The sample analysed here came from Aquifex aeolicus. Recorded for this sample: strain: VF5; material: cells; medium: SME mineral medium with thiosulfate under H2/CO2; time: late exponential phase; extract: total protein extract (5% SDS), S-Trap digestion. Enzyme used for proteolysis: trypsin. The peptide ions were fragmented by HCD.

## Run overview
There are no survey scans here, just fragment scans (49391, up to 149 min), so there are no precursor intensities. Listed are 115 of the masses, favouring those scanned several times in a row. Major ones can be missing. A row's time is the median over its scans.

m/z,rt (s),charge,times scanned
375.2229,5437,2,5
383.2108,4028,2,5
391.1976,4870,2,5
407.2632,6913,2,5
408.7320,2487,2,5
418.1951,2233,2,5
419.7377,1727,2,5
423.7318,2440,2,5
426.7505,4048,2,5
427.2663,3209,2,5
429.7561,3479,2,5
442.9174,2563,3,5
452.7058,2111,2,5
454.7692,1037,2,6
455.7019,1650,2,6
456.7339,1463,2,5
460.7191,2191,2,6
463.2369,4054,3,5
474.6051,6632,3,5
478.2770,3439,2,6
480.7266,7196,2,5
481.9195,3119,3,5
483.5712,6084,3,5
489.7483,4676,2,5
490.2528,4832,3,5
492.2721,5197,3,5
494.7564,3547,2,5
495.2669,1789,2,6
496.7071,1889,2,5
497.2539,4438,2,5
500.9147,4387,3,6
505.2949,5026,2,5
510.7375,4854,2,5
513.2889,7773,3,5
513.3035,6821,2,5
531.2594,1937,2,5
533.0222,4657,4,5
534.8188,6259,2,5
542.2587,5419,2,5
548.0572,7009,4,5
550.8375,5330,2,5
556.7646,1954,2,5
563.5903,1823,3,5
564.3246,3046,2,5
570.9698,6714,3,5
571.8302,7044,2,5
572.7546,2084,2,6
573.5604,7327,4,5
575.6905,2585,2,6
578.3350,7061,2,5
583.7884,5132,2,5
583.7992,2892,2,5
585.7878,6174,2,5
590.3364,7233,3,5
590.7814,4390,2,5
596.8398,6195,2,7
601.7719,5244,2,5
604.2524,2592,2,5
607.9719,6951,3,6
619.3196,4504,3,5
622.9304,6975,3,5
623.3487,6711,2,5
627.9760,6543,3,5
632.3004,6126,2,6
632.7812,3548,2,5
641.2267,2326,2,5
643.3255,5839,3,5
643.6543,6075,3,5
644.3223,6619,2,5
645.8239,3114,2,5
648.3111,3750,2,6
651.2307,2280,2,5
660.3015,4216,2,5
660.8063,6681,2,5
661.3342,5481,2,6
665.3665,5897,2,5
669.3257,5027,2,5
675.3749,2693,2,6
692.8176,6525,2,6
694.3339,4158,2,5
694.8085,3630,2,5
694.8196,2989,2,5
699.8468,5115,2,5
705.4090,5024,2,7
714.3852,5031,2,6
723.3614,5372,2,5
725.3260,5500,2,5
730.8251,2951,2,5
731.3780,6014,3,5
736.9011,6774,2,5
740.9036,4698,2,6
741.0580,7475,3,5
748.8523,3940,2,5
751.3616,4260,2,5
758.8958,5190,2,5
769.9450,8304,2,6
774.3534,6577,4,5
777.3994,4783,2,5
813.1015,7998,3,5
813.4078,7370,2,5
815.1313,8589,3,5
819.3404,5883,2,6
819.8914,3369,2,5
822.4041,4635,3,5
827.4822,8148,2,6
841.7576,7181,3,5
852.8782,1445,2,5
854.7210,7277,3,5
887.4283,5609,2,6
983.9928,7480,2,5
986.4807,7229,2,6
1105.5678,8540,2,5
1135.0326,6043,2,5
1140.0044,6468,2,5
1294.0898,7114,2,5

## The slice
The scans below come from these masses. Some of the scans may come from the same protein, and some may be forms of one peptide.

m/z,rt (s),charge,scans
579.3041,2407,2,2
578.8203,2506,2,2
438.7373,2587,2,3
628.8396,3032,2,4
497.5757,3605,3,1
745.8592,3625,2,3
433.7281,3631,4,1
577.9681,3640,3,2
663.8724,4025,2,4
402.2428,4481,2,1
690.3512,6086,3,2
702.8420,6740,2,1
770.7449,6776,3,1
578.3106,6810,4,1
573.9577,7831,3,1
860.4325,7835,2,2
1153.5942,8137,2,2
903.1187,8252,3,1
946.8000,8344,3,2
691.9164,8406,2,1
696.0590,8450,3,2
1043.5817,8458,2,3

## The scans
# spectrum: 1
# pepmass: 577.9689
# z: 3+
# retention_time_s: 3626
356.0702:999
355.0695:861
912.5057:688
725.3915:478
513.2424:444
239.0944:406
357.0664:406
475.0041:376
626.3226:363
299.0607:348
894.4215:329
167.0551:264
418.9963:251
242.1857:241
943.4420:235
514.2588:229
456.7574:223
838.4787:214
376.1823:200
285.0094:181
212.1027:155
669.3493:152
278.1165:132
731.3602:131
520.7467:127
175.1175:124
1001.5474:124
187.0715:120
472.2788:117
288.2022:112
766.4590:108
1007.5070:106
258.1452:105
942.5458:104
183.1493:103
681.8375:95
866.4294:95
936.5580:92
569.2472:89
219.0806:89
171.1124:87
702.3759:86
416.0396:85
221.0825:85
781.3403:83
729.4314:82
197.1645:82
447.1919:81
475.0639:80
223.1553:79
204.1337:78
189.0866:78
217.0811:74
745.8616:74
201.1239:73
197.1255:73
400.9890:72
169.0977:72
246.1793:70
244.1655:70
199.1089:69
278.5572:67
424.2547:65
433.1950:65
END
Assigned peaks: y_3 +NDK (376.1823); y_4 +H (513.2424); y_5 +I (626.3226); y_6 +V (725.3915); y_7 +I (838.4787); y_8 +Y (1001.5474); y_13^2 (745.8616); b_2 +LK (242.1857); b_7 (731.3602); b_8 +Y (894.4215); b_9 +I (1007.5070); a_8 (866.4294)
Plausible peptides:
1. LKESSDAYIVIHNDK (confidence 99%)
From: Cell division protein FtsZ (ftsZ, O66809)

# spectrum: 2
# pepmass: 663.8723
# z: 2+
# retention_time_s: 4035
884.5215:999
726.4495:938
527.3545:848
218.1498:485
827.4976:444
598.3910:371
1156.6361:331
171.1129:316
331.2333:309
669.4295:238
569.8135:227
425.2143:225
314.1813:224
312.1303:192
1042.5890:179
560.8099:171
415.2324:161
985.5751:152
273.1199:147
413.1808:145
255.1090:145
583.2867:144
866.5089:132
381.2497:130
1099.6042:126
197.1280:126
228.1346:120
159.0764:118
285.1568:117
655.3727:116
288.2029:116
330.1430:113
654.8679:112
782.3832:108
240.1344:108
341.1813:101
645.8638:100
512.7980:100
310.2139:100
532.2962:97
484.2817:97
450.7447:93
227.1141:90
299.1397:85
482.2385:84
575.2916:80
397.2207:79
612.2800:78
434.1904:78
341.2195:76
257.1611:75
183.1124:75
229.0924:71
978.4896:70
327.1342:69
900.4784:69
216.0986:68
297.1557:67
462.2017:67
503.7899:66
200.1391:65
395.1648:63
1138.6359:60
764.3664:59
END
Assigned peaks: y_2 +AK (218.1498); y_3 +I (331.2333); y_5 +PV (527.3545); y_6 +A (598.3910); y_7 +A (669.4295); y_8 +G (726.4495); y_9 +T (827.4976); y_10 +G (884.5215); y_11 +T (985.5751); y_12 +G (1042.5890); y_13 +G (1099.6042); y_14 +G (1156.6361); b_2 +GL (171.1129); b_3 +G (228.1346); b_4 +G (285.1568); y_10-18 (866.5089); y_11-18^2 (484.2817); y_12-18^2 (512.7980); y_14-18^2 (569.8135); b_6-18 (425.2143); b_7-18 (482.2385); b_8-18 (583.2867); b_11-18 (782.3832); b_13-18 (978.4896); a_3 (200.1391); a_4 (257.1611); parent-18^2 (654.8679); internal GT (159.0764); internal PV (197.1280); internal GGT (216.0986); internal AAP (240.1344); internal GGGT (273.1199); internal GAAP (297.1557); internal PVI (310.2139); internal APVI (381.2497); parent-18^2 isotope (655.3727)
Plausible peptides:
1. GLGGGTGTGAAPVIAK (confidence 99%)
From: Cell division protein FtsZ (ftsZ, O66809)

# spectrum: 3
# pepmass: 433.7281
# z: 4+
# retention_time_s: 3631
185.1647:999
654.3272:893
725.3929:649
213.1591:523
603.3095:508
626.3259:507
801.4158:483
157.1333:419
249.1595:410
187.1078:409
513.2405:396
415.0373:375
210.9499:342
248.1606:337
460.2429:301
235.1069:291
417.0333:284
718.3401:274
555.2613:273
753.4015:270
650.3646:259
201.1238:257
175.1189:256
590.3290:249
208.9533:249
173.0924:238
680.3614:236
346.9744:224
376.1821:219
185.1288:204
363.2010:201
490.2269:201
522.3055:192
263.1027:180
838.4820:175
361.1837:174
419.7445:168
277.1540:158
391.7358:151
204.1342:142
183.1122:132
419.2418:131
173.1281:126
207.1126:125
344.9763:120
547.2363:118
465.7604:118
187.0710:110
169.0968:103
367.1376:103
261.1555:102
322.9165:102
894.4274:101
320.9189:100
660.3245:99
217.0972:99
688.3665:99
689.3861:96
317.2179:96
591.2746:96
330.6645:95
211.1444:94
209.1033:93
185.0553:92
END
The same neutral mass as scan 1, at another charge and at about the same time. The peaks in common include scan 1's b_8, y_3, y_4, y_5, y_6 and y_7.
Assigned peaks: y_3 +NDK (376.1821); y_4 +H (513.2405); y_5 +I (626.3259); y_6 +V (725.3929); y_6^2 (363.2010); y_7 +I (838.4820); y_7^2 (419.7445); b_6 (660.3245); b_6^2 (330.6645); b_8 +AY (894.4274)
Plausible peptides:
1. LKESSDAYIVIHNDK (confidence 90%)
From: Cell division protein FtsZ (ftsZ, O66809)

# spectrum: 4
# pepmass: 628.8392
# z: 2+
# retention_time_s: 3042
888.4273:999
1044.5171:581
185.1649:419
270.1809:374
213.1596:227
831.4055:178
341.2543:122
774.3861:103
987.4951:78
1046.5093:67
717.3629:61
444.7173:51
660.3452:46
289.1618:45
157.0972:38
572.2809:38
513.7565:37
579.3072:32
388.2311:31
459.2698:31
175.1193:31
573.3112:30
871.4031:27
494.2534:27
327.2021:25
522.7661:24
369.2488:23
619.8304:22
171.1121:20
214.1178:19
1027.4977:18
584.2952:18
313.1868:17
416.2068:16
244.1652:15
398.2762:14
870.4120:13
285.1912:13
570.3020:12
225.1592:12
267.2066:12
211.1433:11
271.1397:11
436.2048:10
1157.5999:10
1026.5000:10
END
Assigned peaks: y_1 +R (175.1193); y_2 +N (289.1618); y_3 +V (388.2311); y_4 +A (459.2698); y_5 +N (573.3112); y_6 +S (660.3452); y_7 +G (717.3629); y_8 +G (774.3861); y_9 +G (831.4055); y_9^2 (416.2068); y_10 +G (888.4273); y_10^2 (444.7173); y_11 +V (987.4951); y_11^2 (494.2534); y_12 +G (1044.5171); y_12^2 (522.7661); y_13 +I (1157.5999); y_13^2 (579.3072); b_2 +VI (213.1596); b_3 +G (270.1809); b_4 +V (369.2488); y_10-18 (870.4120); y_10-17 (871.4031); y_10-17^2 (436.2048); y_12-18 (1026.5000); y_12-17 (1027.4977); y_12-18^2 (513.7565); y_13-18^2 (570.3020); a_2 (185.1649); a_4 (341.2543); parent-18^2 (619.8304); internal GV (157.0972); internal IG (171.1121); internal VN (214.1178); internal GVGG (271.1397); internal IGVG (327.2021)
Plausible peptides:
1. VIGVGGGGSNAVNR (confidence 99%)
From: Cell division protein FtsZ (ftsZ, O66809)

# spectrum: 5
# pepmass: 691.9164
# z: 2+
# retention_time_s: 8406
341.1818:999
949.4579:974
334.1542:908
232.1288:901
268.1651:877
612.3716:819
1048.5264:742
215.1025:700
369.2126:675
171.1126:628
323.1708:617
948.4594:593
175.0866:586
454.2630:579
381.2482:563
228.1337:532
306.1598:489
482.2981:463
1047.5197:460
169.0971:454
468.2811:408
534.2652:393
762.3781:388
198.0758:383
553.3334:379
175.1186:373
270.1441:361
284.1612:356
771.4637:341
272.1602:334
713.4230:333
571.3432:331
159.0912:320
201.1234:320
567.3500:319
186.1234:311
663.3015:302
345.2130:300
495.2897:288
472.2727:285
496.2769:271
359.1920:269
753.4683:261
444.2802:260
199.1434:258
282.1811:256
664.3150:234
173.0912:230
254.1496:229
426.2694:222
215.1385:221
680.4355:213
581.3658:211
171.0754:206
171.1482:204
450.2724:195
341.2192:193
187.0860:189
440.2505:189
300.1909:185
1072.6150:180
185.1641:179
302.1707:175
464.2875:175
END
Assigned peaks: y_2 +NV (232.1288); y_3 +I (345.2130); y_4 +V (444.2802); y_6 +PA (612.3716); y_7 +T (713.4230); b_2 +GI (171.1126); b_3 +T (272.1602); b_4 +S (359.1920); b_5 +I (472.2727); b_6 +V (571.3432); b_8 +VT (771.4637); y_2-17 (215.1025); y_4-18 (426.2694); b_3-18 (254.1496); b_4-18 (341.1818); b_5-18 (454.2630); b_6-18 (553.3334); internal PAV (268.1651); internal TPA (270.1441); internal SIV-18 (282.1811); internal ITS-18 (284.1612); internal SIV (300.1909); internal ITS (302.1707); internal VTPA (369.2126); internal PAVI (381.2482); internal PAVIN (495.2897)
Plausible peptides:
1. GITSIVVTPAVINV (confidence 99%)
From: Cell division protein FtsZ (ftsZ, O66809)

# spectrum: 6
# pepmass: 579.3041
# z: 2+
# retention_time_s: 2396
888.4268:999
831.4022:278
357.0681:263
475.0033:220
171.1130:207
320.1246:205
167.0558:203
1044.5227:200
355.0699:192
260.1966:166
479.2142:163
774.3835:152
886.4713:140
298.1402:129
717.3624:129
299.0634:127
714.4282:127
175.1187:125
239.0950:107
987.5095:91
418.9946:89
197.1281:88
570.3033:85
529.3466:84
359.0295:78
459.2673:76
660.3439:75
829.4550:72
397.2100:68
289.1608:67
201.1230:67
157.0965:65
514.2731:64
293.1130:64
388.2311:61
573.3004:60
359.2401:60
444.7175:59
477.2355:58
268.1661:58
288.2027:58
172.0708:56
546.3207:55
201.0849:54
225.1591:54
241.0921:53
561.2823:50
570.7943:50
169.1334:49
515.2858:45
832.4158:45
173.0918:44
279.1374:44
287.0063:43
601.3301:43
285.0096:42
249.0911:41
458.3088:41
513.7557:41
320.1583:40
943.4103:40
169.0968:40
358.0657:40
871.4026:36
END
Compared with scan 4, this peptide measures about 99.07 Da lighter. The peaks in common include that scan's y_6, y_7, y_8, y_9, y_10, y_10^2, y_11 and y_12. Moved by the same mass: that scan's b_3 to 171.1130 (b_2 here).
Assigned peaks: y_1 +R (175.1187); y_2 +N (289.1608); y_3 +V (388.2311); y_4 +A (459.2673); y_5 +N (573.3004); y_6 +S (660.3439); y_7 +G (717.3624); y_8 +G (774.3835); y_9 +G (831.4022); y_10 +G (888.4268); y_10^2 (444.7175); y_11 +V (987.5095); y_12 +G (1044.5227); b_2 +IG (171.1130); y_10-17 (871.4026); y_12-18^2 (513.7557); parent-18^2 (570.3033); parent-17^2 (570.7943); internal GV (157.0965); internal GGG (172.0708)
Plausible peptides:
1. IGVGGGGSNAVNR (confidence 99%)
From: Cell division protein FtsZ (ftsZ, O66809)

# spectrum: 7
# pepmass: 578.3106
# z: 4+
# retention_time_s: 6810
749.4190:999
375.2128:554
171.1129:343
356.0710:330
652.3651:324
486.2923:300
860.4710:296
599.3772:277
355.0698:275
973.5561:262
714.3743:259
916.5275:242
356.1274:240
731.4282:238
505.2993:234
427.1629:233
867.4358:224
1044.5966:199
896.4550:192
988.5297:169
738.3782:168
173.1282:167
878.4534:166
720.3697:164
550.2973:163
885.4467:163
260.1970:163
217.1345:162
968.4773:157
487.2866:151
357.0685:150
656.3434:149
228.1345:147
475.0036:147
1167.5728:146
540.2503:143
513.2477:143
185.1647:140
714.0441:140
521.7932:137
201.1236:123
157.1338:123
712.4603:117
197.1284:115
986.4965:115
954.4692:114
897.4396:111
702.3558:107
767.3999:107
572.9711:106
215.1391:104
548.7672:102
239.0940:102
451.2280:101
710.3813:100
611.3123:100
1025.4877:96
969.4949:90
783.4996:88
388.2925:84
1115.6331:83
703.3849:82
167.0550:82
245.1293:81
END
Assigned peaks: y_2 +IK (260.1970); y_3 +K (388.2925); y_6 +DID (731.4282); y_7 +E (860.4710); y_8 +L (973.5561); y_8^2 (487.2866); y_9 +A (1044.5966); y_10 +A (1115.6331); y_16^2 (878.4534); y_21^3 (714.0441); b_2 +GL (171.1129); b_3 +G (228.1345); y_4-17 (486.2923); y_5-17 (599.3772); y_21^3 isotope (714.3743)
Plausible peptides:
1. GLGAGAKPEVGEEAALEDIDKIK (confidence 99%)
From: Cell division protein FtsZ (ftsZ, O66809)
Apparently also in the isolation window: AIEHVTSFTPFGSITK/3 at m/z 578.97, with b_4 (451.2280); y_5 (505.2993); b_5 (550.2973); y_6 (652.3651); b_7 (738.3782); y_7 (749.4190); b_8 (885.4467); b_9 (986.4965)

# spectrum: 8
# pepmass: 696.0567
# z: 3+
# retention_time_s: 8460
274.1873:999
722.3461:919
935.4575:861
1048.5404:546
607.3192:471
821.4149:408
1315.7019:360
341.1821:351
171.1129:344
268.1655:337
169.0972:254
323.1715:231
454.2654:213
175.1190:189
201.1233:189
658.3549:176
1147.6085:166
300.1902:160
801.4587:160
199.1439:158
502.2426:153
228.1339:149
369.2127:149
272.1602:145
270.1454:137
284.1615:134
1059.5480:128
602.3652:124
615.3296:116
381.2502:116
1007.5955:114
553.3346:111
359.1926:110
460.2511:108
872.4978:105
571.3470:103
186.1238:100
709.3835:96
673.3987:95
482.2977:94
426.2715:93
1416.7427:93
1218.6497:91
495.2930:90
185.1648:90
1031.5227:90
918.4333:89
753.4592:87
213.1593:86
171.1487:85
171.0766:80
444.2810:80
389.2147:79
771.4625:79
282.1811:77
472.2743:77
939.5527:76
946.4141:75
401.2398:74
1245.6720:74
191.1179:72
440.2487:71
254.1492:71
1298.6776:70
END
Compared with scan 5, the neutral mass is about 703.33 Da heavier. Recurring here: that scan's b_2, b_3, b_4, b_5, b_6 and b_8. Moved by the same mass: that scan's y_2 to 935.4575 (y_8 here), y_3 to 1048.5404 (y_9 here), y_4 to 1147.6085 (y_10 here), y_6 to 1315.7019 (y_12 here), y_7 to 1416.7427 (y_13 here).
Assigned peaks: y_1 +R (175.1190); y_2 +V (274.1873); y_3 +D (389.2147); y_4 +A (460.2511); y_5 +F (607.3192); y_6 +D (722.3461); y_7 +V (821.4149); y_8 +N (935.4575); y_9 +I (1048.5404); y_10 +V (1147.6085); y_11 +A (1218.6497); y_12 +P (1315.7019); y_12^2 (658.3549); y_13 +T (1416.7427); b_2 +GI (171.1129); b_3 +T (272.1602); b_4 +S (359.1926); b_5 +I (472.2743); b_6 +V (571.3470); b_8 +VT (771.4625); b_10 +PA (939.5527); y_8-17 (918.4333); y_9-17 (1031.5227); y_12-17 (1298.6776); b_3-18 (254.1492); b_4-18 (341.1821); b_5-18 (454.2654); b_6-18 (553.3346); a_5 (444.2810); internal PA (169.0972); internal VV-28 (171.1487); internal IV-28 (185.1648); internal VV (199.1439); internal SI (201.1233); internal IV (213.1593); internal IN (228.1339); internal PAV (268.1655); internal TPA (270.1454); internal SIV-18 (282.1811); internal SIV (300.1902); internal VTPA (369.2127); internal PAVI (381.2502); internal TSIV (401.2398); internal VINV (426.2715); internal PAVIN (495.2930)
Plausible peptides:
1. GITSIVVTPAVINVDFADVR (confidence 99%)
From: Cell division protein FtsZ (ftsZ, O66809)
Apparently also in the isolation window: EVLEMVQGAMQAGAAGLSIGR/3 at m/z 696.69, with y_6 (602.3652); y_7 (673.3987); y_9 (801.4587); y_10 (872.4978)

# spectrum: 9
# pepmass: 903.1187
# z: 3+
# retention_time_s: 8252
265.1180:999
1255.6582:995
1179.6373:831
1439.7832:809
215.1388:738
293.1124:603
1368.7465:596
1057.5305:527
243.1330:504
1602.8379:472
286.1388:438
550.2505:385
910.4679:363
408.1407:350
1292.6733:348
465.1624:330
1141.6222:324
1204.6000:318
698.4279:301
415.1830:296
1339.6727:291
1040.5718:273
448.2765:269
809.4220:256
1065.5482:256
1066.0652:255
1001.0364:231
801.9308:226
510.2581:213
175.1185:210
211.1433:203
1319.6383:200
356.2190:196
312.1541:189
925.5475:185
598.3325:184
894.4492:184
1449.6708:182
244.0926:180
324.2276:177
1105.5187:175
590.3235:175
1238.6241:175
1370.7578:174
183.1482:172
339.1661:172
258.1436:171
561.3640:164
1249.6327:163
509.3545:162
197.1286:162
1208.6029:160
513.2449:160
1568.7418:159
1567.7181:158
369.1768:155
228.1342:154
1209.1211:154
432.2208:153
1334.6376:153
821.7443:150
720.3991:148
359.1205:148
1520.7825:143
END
Assigned peaks: y_4 (448.2765); y_5 +L (561.3640); y_6 +H (698.4279); y_8 +VQ (925.5475); y_9 +D (1040.5718); y_10 +T (1141.6222); y_11 +N (1255.6582); y_12 +I (1368.7465); y_13 +A (1439.7832); y_13^2 (720.3991); y_14 +Y (1602.8379); y_14^2 (801.9308); y_18^2 (1001.0364); y_19^2 +E (1065.5482); b_2 +YE (293.1124); b_3 +D (408.1407); b_4 +G (465.1624); b_10 (1105.5187); y_11-17 (1238.6241); a_2 (265.1180); internal TL-18 (197.1286); internal TL (215.1388); internal IN (228.1342); internal IE (243.1330); internal DGI (286.1388); internal EDGI (415.1830)
Plausible peptides:
1. YEDGIEGVELYAINTDVQHLSTLK (confidence 99%)
From: Cell division protein FtsZ (ftsZ, O66809)

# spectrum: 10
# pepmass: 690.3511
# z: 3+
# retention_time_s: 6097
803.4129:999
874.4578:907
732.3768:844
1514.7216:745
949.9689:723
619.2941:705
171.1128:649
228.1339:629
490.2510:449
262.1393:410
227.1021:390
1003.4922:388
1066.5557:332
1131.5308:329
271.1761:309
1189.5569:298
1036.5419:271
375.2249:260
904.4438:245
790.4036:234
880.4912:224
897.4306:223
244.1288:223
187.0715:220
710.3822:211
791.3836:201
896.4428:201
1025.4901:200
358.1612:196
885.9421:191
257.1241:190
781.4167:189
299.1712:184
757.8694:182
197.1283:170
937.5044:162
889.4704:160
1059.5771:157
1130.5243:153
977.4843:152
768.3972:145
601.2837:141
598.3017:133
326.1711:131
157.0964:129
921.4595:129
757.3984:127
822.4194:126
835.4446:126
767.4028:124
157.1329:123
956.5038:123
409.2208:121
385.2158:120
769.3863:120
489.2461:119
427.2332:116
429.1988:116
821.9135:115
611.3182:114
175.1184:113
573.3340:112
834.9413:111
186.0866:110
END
Against scan 7, this peptide measures about 241.18 Da lighter. The peaks in common include scan 7's b_2 and b_3. Moved by the same mass: scan 7's y_6 to 490.2510 (y_4 here), y_7 to 619.2941 (y_5 here), y_8 to 732.3768 (y_6 here), y_9 to 803.4129 (y_7 here), y_10 to 874.4578 (y_8 here).
Assigned peaks: y_2 +DK (262.1393); y_3 +I (375.2249); y_4 +D (490.2510); y_5 +E (619.2941); y_6 +L (732.3768); y_7 +A (803.4129); y_8 +A (874.4578); y_9 +E (1003.4922); y_11 +GE (1189.5569); y_14 +PEV (1514.7216); y_14^2 (757.8694); y_15^2 +K (821.9135); y_17^2 +GA (885.9421); y_18^2 +A (921.4595); y_19^2 +G (949.9689); b_2 +GL (171.1128); b_3 +G (228.1339); b_4 +A (299.1712); b_6 +GA (427.2332); b_9 +KPE (781.4167); b_10 +V (880.4912); b_11 +G (937.5044); b_12 +E (1066.5557); b_13^2 +E (598.3017); b_17^2 (790.4036); y_2-18 (244.1288); y_5-18 (601.2837); b_6-18 (409.2208); a_4 (271.1761); internal VG (157.0964); internal GAG (186.0866); internal GE (187.0715); internal PE (227.1021); internal GAGA (257.1241); internal PEV (326.1711); internal LED (358.1612); internal ALED (429.1988); y_15^2 isotope (822.4194)
Plausible peptides:
1. GLGAGAKPEVGEEAALEDIDK (confidence 99%)
From: Cell division protein FtsZ (ftsZ, O66809)

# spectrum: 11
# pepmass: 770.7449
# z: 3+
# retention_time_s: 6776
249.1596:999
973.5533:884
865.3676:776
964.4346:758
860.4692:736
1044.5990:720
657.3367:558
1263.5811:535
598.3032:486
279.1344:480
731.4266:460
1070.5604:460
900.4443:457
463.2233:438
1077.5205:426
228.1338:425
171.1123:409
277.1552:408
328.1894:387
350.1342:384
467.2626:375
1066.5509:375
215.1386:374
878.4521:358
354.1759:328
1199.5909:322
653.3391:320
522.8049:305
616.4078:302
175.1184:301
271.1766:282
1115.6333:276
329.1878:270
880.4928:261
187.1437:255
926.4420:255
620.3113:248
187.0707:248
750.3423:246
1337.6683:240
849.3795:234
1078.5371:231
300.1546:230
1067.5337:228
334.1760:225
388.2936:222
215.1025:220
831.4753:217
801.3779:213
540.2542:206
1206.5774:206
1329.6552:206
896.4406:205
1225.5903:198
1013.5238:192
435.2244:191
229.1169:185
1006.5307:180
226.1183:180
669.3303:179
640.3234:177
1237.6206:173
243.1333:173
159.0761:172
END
The same neutral mass as scan 7, in a different charge state. Shared peaks include scan 7's b_3, y_3, y_6, y_7, y_8, y_9, y_10 and y_16^2.
Assigned peaks: y_3 +KIK (388.2936); y_5 +ID (616.4078); y_6 +D (731.4266); y_7 +E (860.4692); y_8 +L (973.5533); y_9 +A (1044.5990); y_9^2 (522.8049); y_10 +A (1115.6333); y_16^2 (878.4521); y_19^2 +GAK (1006.5307); y_21^2 +GA (1070.5604); b_2 +GL (171.1123); b_3 +G (228.1338); b_10 (880.4928); b_12 +GE (1066.5509); b_13^2 +E (598.3032); b_15 +AA (1337.6683); b_15^2 (669.3303)
Plausible peptides:
1. GLGAGAKPEVGEEAALEDIDKIK (confidence 99%)
From: Cell division protein FtsZ (ftsZ, O66809)

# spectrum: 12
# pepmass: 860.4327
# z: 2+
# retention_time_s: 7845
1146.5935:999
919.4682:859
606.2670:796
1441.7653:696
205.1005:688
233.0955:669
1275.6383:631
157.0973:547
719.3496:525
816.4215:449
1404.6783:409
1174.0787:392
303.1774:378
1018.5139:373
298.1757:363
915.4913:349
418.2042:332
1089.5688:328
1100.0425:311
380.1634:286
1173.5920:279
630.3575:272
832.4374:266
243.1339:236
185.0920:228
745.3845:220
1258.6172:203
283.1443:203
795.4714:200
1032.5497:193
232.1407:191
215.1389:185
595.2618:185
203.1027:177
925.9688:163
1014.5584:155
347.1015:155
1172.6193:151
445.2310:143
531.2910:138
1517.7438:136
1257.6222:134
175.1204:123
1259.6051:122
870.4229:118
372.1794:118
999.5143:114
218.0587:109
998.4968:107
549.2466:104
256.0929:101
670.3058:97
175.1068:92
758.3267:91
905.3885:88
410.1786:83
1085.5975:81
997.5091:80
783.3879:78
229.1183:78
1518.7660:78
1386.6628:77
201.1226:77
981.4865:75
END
Assigned peaks: y_1 +R (175.1204); y_2 +G (232.1407); y_4 +GE (418.2042); y_5 +M (549.2466); y_6 +G (606.2670); y_7 +I (719.3496); y_8 +I (832.4374); y_9 +S (919.4682); y_10 +L (1032.5497); y_11 +G (1089.5688); y_12 +G (1146.5935); y_13 +E (1275.6383); y_14 +E (1404.6783); b_2 +TT (203.1027); b_4 +LE (445.2310); y_13-18 (1257.6222); y_13-17 (1258.6172); y_14-18 (1386.6628); b_2-18 (185.0920); b_3-18 (298.1757); b_7-18 (670.3058); b_8-18 (783.3879); b_9-18 (870.4229); a_2 (175.1068); internal LS (201.1226); internal TL (215.1389); internal LE (243.1339); internal LEE (372.1794)
Plausible peptides:
1. TTLEEGGLSIIGMGEGR (confidence 99%)
From: Cell division protein FtsZ (ftsZ, O66809)
Apparently also in the isolation window: TMFYGQGAGSHPTASAVVADVIDAGR/3 at m/z 860.08, with b_2 (233.0955); y_3 (303.1774); b_3 (380.1634); y_5 (531.2910); y_6 (630.3575); y_7 (745.3845); y_8 (816.4215); y_9 (915.4913); y_10 (1014.5584); y_11 (1085.5975); y_15 (1441.7653)

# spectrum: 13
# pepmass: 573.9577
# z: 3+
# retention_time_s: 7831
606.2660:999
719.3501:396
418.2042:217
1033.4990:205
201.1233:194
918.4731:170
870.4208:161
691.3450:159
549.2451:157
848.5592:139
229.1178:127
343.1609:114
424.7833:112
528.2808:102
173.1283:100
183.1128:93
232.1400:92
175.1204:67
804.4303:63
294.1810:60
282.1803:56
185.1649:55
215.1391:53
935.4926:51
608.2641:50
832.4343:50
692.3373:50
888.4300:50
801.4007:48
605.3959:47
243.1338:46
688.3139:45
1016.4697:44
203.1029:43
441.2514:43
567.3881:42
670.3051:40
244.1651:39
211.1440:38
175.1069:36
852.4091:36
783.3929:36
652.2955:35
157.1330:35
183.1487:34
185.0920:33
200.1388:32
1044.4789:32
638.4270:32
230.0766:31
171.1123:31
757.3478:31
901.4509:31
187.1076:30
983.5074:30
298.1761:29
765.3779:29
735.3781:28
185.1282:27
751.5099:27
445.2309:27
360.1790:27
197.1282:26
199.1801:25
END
Same neutral mass as scan 12, at another charge and at about the same time. Recurring here: that scan's b_4, y_1, y_2, y_4, y_5, y_6, y_7 and y_8.
Assigned peaks: y_1 +R (175.1204); y_2 +G (232.1400); y_4 +GE (418.2042); y_5 +M (549.2451); y_6 +G (606.2660); y_7 +I (719.3501); y_7^2 (360.1790); y_8 +I (832.4343); b_2 +TT (203.1029); b_4 +LE (445.2309); b_7 +EGG (688.3139); b_8 +L (801.4007); b_9 +S (888.4300); y_9-18 (901.4509); b_2-18 (185.0920); b_3-18 (298.1761); b_7-18 (670.3051); b_8-18 (783.3929); b_9-18 (870.4208); b_10-18 (983.5074); a_2 (175.1069); internal GL (171.1123); internal LS-28 (173.1283); internal LS-18 (183.1128); internal TL-18 (197.1282); internal LS (201.1233); internal TL (215.1391); internal LE (243.1338)
Plausible peptides:
1. TTLEEGGLSIIGMGEGR (confidence 99%)
From: Cell division protein FtsZ (ftsZ, O66809)
Apparently also in the isolation window: IDNLYSFFK/2 at m/z 573.80, with b_2 (229.1178); y_2 (294.1810); b_3 (343.1609); y_3 (441.2514); y_4 (528.2808); y_5 (691.3450); y_6 (804.4303); y_7 (918.4731); y_8 (1033.4990)

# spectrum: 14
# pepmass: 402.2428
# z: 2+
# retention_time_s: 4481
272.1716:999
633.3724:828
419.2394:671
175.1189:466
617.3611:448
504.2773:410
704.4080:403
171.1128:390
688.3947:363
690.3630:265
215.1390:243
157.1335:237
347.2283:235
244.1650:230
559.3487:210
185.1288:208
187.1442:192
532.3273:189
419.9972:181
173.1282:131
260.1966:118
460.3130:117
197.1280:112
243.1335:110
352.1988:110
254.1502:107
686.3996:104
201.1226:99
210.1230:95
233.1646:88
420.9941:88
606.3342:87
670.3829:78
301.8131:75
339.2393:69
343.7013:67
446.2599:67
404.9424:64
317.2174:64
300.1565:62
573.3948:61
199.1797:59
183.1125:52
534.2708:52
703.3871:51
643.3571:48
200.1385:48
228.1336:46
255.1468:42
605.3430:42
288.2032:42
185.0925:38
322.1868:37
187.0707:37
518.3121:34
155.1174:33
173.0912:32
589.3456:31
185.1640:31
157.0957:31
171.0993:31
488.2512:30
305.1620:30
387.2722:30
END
Assigned peaks: y_1 +R (175.1189); y_2 +F (322.1868); y_3 +P (419.2394); y_4 +L (532.3273); y_5 +T (633.3724); y_6 +A (704.4080); b_2 +VA (171.1128); y_2-17 (305.1620); y_6-18 (686.3996); y_6-18^2 (343.7013); b_3-18 (254.1502); a_3 (244.1650)
Plausible peptides:
1. VATLPFR (confidence 99%)
From: Cell division protein FtsZ (ftsZ, O66809)

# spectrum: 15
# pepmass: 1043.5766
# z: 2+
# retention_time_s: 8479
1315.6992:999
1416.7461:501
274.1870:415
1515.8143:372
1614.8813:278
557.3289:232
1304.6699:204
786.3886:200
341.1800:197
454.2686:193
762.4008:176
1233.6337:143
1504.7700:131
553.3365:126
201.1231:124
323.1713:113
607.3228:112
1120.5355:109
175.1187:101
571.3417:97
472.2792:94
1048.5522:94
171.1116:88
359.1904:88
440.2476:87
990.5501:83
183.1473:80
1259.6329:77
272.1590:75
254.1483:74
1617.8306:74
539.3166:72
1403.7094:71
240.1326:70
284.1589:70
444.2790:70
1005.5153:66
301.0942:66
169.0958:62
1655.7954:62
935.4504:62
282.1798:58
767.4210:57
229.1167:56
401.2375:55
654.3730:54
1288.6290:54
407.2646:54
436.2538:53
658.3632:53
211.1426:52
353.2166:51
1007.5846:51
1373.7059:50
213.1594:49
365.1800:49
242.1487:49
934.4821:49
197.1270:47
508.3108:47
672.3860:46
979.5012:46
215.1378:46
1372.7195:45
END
Same neutral mass as scan 8, at another charge and at about the same time. The peaks in common include that scan's y_1, y_2, y_5, y_8, y_9, y_12, y_12^2 and y_13.
Assigned peaks: y_1 +R (175.1187); y_2 +V (274.1870); y_5 +FAD (607.3228); y_8 +NVD (935.4504); y_9 +I (1048.5522); y_12 +PAV (1315.6992); y_12^2 (658.3632); y_13 +T (1416.7461); y_14 +V (1515.8143); y_15 +V (1614.8813); b_2 +GI (171.1116); b_3 +T (272.1590); b_4 +S (359.1904); b_5 +I (472.2792); b_6 +V (571.3417); b_3-18 (254.1483); b_4-18 (341.1800); b_5-18 (454.2686); b_6-18 (553.3365); a_5 (444.2790); internal PA (169.0958); internal IT-18 (197.1270); internal SI (201.1231); internal IV (213.1594); internal IT (215.1378); internal TSIV (401.2375)
Plausible peptides:
1. GITSIVVTPAVINVDFADVR (confidence 99%)
From: Cell division protein FtsZ (ftsZ, O66809)

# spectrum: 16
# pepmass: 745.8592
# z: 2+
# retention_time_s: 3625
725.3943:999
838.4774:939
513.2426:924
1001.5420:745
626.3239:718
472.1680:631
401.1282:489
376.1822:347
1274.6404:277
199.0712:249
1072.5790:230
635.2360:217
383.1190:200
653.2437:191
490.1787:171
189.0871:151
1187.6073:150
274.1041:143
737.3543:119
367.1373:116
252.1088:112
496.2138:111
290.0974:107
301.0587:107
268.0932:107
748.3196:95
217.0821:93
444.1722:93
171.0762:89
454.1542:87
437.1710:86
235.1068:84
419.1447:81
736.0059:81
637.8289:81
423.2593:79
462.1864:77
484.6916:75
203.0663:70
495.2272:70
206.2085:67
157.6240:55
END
Against scan 3, the neutral mass is about 241.18 Da lighter. Shared peaks include scan 3's y_3, y_4, y_5, y_6 and y_7. Shifted by that mass: that scan's b_6 to 419.1447 (b_4 here), b_8 to 653.2437 (b_6 here).
Assigned peaks: y_3 +NDK (376.1822); y_4 +H (513.2426); y_5 +I (626.3239); y_6 +V (725.3943); y_7 +I (838.4774); y_8 +Y (1001.5420); y_9 +A (1072.5790); y_10 +D (1187.6073); y_11 +S (1274.6404); y_11^2 (637.8289); b_2 +ES (217.0821); b_4 +SD (419.1447); b_5 +A (490.1787); b_6 +Y (653.2437); y_4-18 (495.2272); y_4-17 (496.2138); b_2-18 (199.0712); b_4-18 (401.1282); b_5-18 (472.1680); b_6-18 (635.2360); b_7-18 (748.3196); a_2 (189.0871); a_5 (462.1864); parent-17^2 (737.3543); internal SD (203.0663); internal AY (235.1068); internal HN (252.1088); internal SDA (274.1041); internal SSD (290.0974); internal HND (367.1373)
Plausible peptides:
1. ESSDAYIVIHNDK (confidence 99%)
From: Cell division protein FtsZ (ftsZ, O66809)

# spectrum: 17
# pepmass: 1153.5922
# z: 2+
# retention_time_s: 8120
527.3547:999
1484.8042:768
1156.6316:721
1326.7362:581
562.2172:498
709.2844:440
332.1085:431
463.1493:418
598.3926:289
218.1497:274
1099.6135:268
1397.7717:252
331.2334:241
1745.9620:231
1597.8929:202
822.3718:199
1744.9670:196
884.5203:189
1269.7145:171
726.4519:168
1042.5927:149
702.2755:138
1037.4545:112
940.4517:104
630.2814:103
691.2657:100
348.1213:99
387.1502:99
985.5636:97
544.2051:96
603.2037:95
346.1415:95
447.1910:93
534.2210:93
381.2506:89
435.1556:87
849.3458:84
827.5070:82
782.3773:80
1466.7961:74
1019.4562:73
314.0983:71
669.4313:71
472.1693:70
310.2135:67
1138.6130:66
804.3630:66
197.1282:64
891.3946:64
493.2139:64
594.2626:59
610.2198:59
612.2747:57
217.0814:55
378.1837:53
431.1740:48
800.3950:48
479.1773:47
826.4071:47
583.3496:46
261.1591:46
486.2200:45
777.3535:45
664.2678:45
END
Compared with scan 2, the neutral mass is about 979.44 Da heavier. Recurring here: scan 2's y_6, y_7, y_8, y_10, y_11, y_12, y_13 and y_14.
Assigned peaks: y_2 +AK (218.1497); y_3 +I (331.2334); y_5 +PV (527.3547); y_6 +A (598.3926); y_7 +A (669.4313); y_8 +G (726.4519); y_10 +GT (884.5203); y_11 +T (985.5636); y_12 +G (1042.5927); y_13 +G (1099.6135); y_14 +G (1156.6316); y_15 +L (1269.7145); y_16 +G (1326.7362); y_17 +A (1397.7717); y_18 +S (1484.8042); y_19 +I (1597.8929); y_20 +F (1744.9670); b_2 +DT (217.0814); b_3 +D (332.1085); b_4 +M (463.1493); b_5 +V (562.2172); b_6 +F (709.2844); b_7 +I (822.3718); b_10 +SAG (1037.4545); y_14-18 (1138.6130); y_18-18 (1466.7961); b_3-18 (314.0983); b_5-18 (544.2051); b_7-18 (804.3630); b_8-18 (891.3946); b_10-18 (1019.4562); a_4 (435.1556); a_5 (534.2210); internal PV (197.1282); internal FI (261.1591); internal PVI (310.2135); internal DMV (346.1415); internal TDM (348.1213); internal MVF (378.1837); internal APVI (381.2506); internal TDMV (447.1910); internal DMVF (493.2139); y_20 isotope (1745.9620)
Plausible peptides:
1. DTDMVFISAGLGGGTGTGAAPVIAK (confidence 99%)
From: Cell division protein FtsZ (ftsZ, O66809)

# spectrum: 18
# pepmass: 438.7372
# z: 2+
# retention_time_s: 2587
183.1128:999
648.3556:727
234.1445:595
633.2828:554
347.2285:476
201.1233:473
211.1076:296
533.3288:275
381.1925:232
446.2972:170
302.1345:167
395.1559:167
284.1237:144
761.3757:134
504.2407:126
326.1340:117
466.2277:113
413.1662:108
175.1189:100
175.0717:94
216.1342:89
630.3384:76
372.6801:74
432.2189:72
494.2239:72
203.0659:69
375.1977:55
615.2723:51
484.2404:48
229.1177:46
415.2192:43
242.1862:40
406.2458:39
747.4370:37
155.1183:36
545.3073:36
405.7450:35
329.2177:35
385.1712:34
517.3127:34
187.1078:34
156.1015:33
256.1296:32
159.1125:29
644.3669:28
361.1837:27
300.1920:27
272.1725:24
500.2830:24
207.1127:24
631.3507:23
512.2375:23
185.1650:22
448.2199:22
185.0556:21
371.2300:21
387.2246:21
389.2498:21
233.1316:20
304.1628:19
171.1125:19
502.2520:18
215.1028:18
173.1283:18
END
Assigned peaks: y_2 +SK (234.1445); y_3 +L (347.2285); y_4 +V (446.2972); y_5 +S (533.3288); y_6 +D (648.3556); b_2 +EV (229.1177); y_2-18 (216.1342); y_3-18 (329.2177); b_2-18 (211.1076); b_3-18 (326.1340); b_4-18 (413.1662); b_5-18 (512.2375); a_2 (201.1233); internal SV-28 (159.1125); internal DS-28 (175.0717); internal DS-18 (185.0556); internal SV (187.1078); internal DS (203.0659); internal VD (215.1028); internal VDS-18 (284.1237); internal SVL (300.1920); internal VDS (302.1345); internal SVLS (387.2246); internal DSVL (415.2192)
Plausible peptides:
1. EVDSVLSK (confidence 99%)
From: Cell division protein FtsZ (ftsZ, O66809)

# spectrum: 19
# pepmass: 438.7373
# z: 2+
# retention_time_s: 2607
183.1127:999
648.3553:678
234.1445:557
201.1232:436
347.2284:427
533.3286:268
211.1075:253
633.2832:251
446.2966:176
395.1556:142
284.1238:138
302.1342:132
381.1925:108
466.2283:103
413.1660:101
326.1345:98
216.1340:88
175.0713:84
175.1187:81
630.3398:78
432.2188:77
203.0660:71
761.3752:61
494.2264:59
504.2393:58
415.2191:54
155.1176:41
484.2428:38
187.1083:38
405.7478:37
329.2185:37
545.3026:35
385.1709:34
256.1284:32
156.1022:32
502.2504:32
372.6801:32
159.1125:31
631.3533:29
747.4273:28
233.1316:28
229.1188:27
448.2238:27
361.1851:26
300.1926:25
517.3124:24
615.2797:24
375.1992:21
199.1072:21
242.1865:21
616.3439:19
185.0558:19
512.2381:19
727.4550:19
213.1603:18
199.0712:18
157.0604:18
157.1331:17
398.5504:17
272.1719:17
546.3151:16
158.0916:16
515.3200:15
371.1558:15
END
The same precursor as scan 18 and at about the same time. The peaks in common include that scan's b_2, y_2, y_3, y_4, y_5 and y_6.
Assigned peaks: y_2 +SK (234.1445); y_3 +L (347.2284); y_4 +V (446.2966); y_5 +S (533.3286); y_6 +D (648.3553); y_7 +V (747.4273); b_2 +EV (229.1188); y_2-18 (216.1340); y_3-18 (329.2185); y_5-18 (515.3200); y_6-18 (630.3398); b_2-18 (211.1075); b_3-18 (326.1345); b_4-18 (413.1660); b_5-18 (512.2381); a_2 (201.1232); internal SV-28 (159.1125); internal DS-28 (175.0713); internal DS-18 (185.0558); internal SV (187.1083); internal DS (203.0660); internal VL (213.1603); internal VDS-18 (284.1238); internal SVL (300.1926); internal VDS (302.1342); internal DSVL (415.2191)
Plausible peptides:
1. EVDSVLSK (confidence 99%)
From: Cell division protein FtsZ (ftsZ, O66809)

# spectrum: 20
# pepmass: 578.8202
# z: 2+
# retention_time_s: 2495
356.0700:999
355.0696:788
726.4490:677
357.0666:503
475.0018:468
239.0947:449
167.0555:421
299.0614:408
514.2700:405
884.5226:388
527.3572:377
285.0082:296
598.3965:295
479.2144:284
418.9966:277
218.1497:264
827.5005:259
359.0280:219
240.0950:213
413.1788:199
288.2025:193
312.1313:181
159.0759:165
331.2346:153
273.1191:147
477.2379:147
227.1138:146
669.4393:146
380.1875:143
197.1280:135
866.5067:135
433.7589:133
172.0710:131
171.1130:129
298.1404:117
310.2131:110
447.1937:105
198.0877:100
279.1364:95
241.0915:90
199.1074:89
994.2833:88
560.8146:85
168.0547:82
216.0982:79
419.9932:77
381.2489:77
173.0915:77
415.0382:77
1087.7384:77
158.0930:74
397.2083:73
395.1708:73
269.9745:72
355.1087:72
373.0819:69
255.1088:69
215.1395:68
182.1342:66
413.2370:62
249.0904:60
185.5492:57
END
Against scan 2, the neutral mass is about 170.10 Da lighter. Recurring here: scan 2's y_2, y_3, y_5, y_6, y_7, y_8, y_9 and y_10.
Assigned peaks: y_2 +AK (218.1497); y_3 +I (331.2346); y_5 +PV (527.3572); y_6 +A (598.3965); y_7 +A (669.4393); y_8 +G (726.4490); y_9 +T (827.5005); y_10 +G (884.5226); b_3 +GGG (172.0710); b_4 +T (273.1191); y_10-18 (866.5067); y_10-18^2 (433.7589); b_4-18 (255.1088); b_5-18 (312.1313); b_6-18 (413.1788); internal GGT-18 (198.0877); internal GGT (216.0982); internal PVI (310.2131); internal APVI (381.2489)
Plausible peptides:
1. GGGTGTGAAPVIAK (confidence 99%)
From: Cell division protein FtsZ (ftsZ, O66809)

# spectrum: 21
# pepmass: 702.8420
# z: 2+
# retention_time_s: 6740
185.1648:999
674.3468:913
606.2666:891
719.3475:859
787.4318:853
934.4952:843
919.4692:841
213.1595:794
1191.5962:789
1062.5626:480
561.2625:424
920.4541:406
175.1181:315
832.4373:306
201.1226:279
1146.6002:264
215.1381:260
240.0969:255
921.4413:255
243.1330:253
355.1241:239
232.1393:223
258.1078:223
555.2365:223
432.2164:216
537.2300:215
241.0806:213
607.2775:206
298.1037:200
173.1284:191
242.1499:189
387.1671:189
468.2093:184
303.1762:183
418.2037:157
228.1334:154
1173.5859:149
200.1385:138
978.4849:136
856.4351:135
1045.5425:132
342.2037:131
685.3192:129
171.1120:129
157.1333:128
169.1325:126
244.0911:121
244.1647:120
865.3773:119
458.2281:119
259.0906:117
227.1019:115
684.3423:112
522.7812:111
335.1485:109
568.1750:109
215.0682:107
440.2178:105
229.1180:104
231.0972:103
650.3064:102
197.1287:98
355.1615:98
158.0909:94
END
Compared with scan 12, this peptide measures about 315.18 Da lighter. The peaks in common include that scan's y_1, y_2, y_4, y_6, y_7, y_8, y_9 and y_12.
Assigned peaks: y_1 +R (175.1181); y_2 +G (232.1393); y_4 +GE (418.2037); y_6 +GM (606.2666); y_7 +I (719.3475); y_8 +I (832.4373); y_9 +S (919.4692); y_12 +GGL (1146.6002); b_2 +EE (259.0906); b_9 (856.4351); y_1-17 (158.0909); b_2-18 (241.0806); b_3-18 (298.1037); b_4-18 (355.1241); b_5-18 (468.2093); b_6-18 (555.2365); a_2 (231.0972); internal GGL (228.1334); internal EGG (244.0911)
Plausible peptides:
1. EEGGLSIIGMGEGR (confidence 99%)
From: Cell division protein FtsZ (ftsZ, O66809)

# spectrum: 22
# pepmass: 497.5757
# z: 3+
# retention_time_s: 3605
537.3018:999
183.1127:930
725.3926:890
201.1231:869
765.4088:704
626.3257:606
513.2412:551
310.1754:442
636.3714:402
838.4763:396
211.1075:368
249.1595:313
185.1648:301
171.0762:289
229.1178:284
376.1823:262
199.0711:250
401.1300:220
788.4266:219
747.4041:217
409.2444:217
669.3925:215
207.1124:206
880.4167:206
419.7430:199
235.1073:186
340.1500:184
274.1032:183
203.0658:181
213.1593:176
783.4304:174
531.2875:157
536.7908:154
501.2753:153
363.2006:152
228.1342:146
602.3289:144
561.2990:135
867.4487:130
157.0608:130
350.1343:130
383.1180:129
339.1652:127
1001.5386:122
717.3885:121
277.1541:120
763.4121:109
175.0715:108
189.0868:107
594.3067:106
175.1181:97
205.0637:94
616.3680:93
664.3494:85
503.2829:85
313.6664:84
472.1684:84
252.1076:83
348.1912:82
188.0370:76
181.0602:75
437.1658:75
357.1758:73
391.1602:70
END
The same neutral mass as scan 16, in a different charge state and at about the same time. Recurring here: scan 16's y_3, y_4, y_5, y_6, y_7 and y_8.
Assigned peaks: y_3 +NDK (376.1823); y_4 +H (513.2412); y_5 +I (626.3257); y_5^2 (313.6664); y_6 +V (725.3926); y_6^2 (363.2006); y_7 +I (838.4763); y_7^2 (419.7430); y_8 +Y (1001.5386); y_8^2 (501.2753); y_9^2 +A (536.7908); y_10^2 +D (594.3067); b_2-18 (199.0711); b_4-18 (401.1300); b_5-18 (472.1684); a_2 (189.0868); internal SDA (274.1032); internal AYI (348.1912); internal DAY (350.1343); internal SDAY (437.1658)
Plausible peptides:
1. ESSDAYIVIHNDK (confidence 99%)
From: Cell division protein FtsZ (ftsZ, O66809)
Apparently also in the isolation window: EVEVGAVYK/2 at m/z 497.27, with b_2 (229.1178); y_2 (310.1754); y_3 (409.2444); y_5 (537.3018); y_6 (636.3714); y_7 (765.4088)

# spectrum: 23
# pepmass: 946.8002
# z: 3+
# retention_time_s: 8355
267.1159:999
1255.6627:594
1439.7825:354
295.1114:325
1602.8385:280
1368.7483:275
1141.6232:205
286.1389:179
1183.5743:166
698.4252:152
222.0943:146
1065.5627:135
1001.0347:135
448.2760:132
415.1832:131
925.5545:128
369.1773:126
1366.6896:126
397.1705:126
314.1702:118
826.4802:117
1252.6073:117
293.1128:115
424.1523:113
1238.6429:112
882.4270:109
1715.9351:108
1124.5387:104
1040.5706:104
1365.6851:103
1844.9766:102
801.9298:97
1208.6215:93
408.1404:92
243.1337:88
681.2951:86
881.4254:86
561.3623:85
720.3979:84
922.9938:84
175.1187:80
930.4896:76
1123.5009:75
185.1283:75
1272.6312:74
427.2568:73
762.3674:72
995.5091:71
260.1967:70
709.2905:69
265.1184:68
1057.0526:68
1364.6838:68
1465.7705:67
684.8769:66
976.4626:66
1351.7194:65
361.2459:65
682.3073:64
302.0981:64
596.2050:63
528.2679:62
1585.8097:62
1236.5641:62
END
Compared with scan 9, this peptide measures about 131.04 Da heavier. Shared peaks include scan 9's y_11, y_12, y_13, y_13^2, y_14, y_14^2, y_18^2 and y_19^2. Shifted by that mass: scan 9's b_2 to 424.1523 (b_3 here), b_4 to 596.2050 (b_5 here), b_10 to 1236.5641 (b_11 here).
Assigned peaks: y_2 +LK (260.1967); y_3 +T (361.2459); y_4 +S (448.2760); y_5 +L (561.3623); y_6 +H (698.4252); y_7 +Q (826.4802); y_8 +V (925.5545); y_9 +D (1040.5706); y_10 +T (1141.6232); y_11 +N (1255.6627); y_12 +I (1368.7483); y_12^2 (684.8769); y_13 +A (1439.7825); y_13^2 (720.3979); y_14 +Y (1602.8385); y_14^2 (801.9298); y_15 +L (1715.9351); y_16 +E (1844.9766); y_16^2 (922.9938); y_18^2 +GV (1001.0347); y_19^2 +E (1065.5627); y_23^2 (1272.6312); b_2 +MY (295.1114); b_3 +E (424.1523); b_5 +DG (596.2050); b_6 +I (709.2905); b_11 (1236.5641); y_11-17 (1238.6429); y_12-17 (1351.7194); y_14-17 (1585.8097); y_19-17^2 (1057.0526); a_2 (267.1159); a_6 (681.2951); internal AI (185.1283); internal IE (243.1337); internal YE-28 (265.1184); internal DGI (286.1389); internal YE (293.1128); internal EDG (302.0981); internal YED (408.1404); internal EDGI (415.1832)
Plausible peptides:
1. MYEDGIEGVELYAINTDVQHLSTLK (confidence 99%)
From: Cell division protein FtsZ (ftsZ, O66809)

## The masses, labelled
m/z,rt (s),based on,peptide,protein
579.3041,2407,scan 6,IGVGGGGSNAVNR,ftsZ
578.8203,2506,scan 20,GGGTGTGAAPVIAK,ftsZ
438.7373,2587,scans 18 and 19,EVDSVLSK,ftsZ
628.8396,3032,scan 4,VIGVGGGGSNAVNR,ftsZ
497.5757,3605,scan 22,ESSDAYIVIHNDK,ftsZ
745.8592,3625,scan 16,ESSDAYIVIHNDK,ftsZ
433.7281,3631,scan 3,LKESSDAYIVIHNDK,ftsZ
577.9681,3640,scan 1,LKESSDAYIVIHNDK,ftsZ
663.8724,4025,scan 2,GLGGGTGTGAAPVIAK,ftsZ
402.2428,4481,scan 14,VATLPFR,ftsZ
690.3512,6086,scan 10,GLGAGAKPEVGEEAALEDIDK,ftsZ
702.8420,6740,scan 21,EEGGLSIIGMGEGR,ftsZ
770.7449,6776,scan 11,GLGAGAKPEVGEEAALEDIDKIK,ftsZ
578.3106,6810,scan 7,GLGAGAKPEVGEEAALEDIDKIK,ftsZ
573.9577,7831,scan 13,TTLEEGGLSIIGMGEGR,ftsZ
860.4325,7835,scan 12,TTLEEGGLSIIGMGEGR,ftsZ
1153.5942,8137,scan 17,DTDMVFISAGLGGGTGTGAAPVIAK,ftsZ
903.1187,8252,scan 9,YEDGIEGVELYAINTDVQHLSTLK,ftsZ
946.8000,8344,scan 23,MYEDGIEGVELYAINTDVQHLSTLK,ftsZ
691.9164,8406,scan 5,GITSIVVTPAVINV,ftsZ
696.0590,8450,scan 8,GITSIVVTPAVINVDFADVR,ftsZ
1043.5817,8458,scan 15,GITSIVVTPAVINVDFADVR,ftsZ

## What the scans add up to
- Scans 1, 2, 3, 4, 5, 6, 7, 8, 9, 10, 11, 12, 13, 14, 15, 16, 17, 18, 19, 20, 21, 22 and 23: 17 peptides of Cell division protein FtsZ (ftsZ, O66809). These scans cover residues 12-50, 64-86, 91-115, 127-133, 150-164, 181-188 and 192-228 of its 367 residues.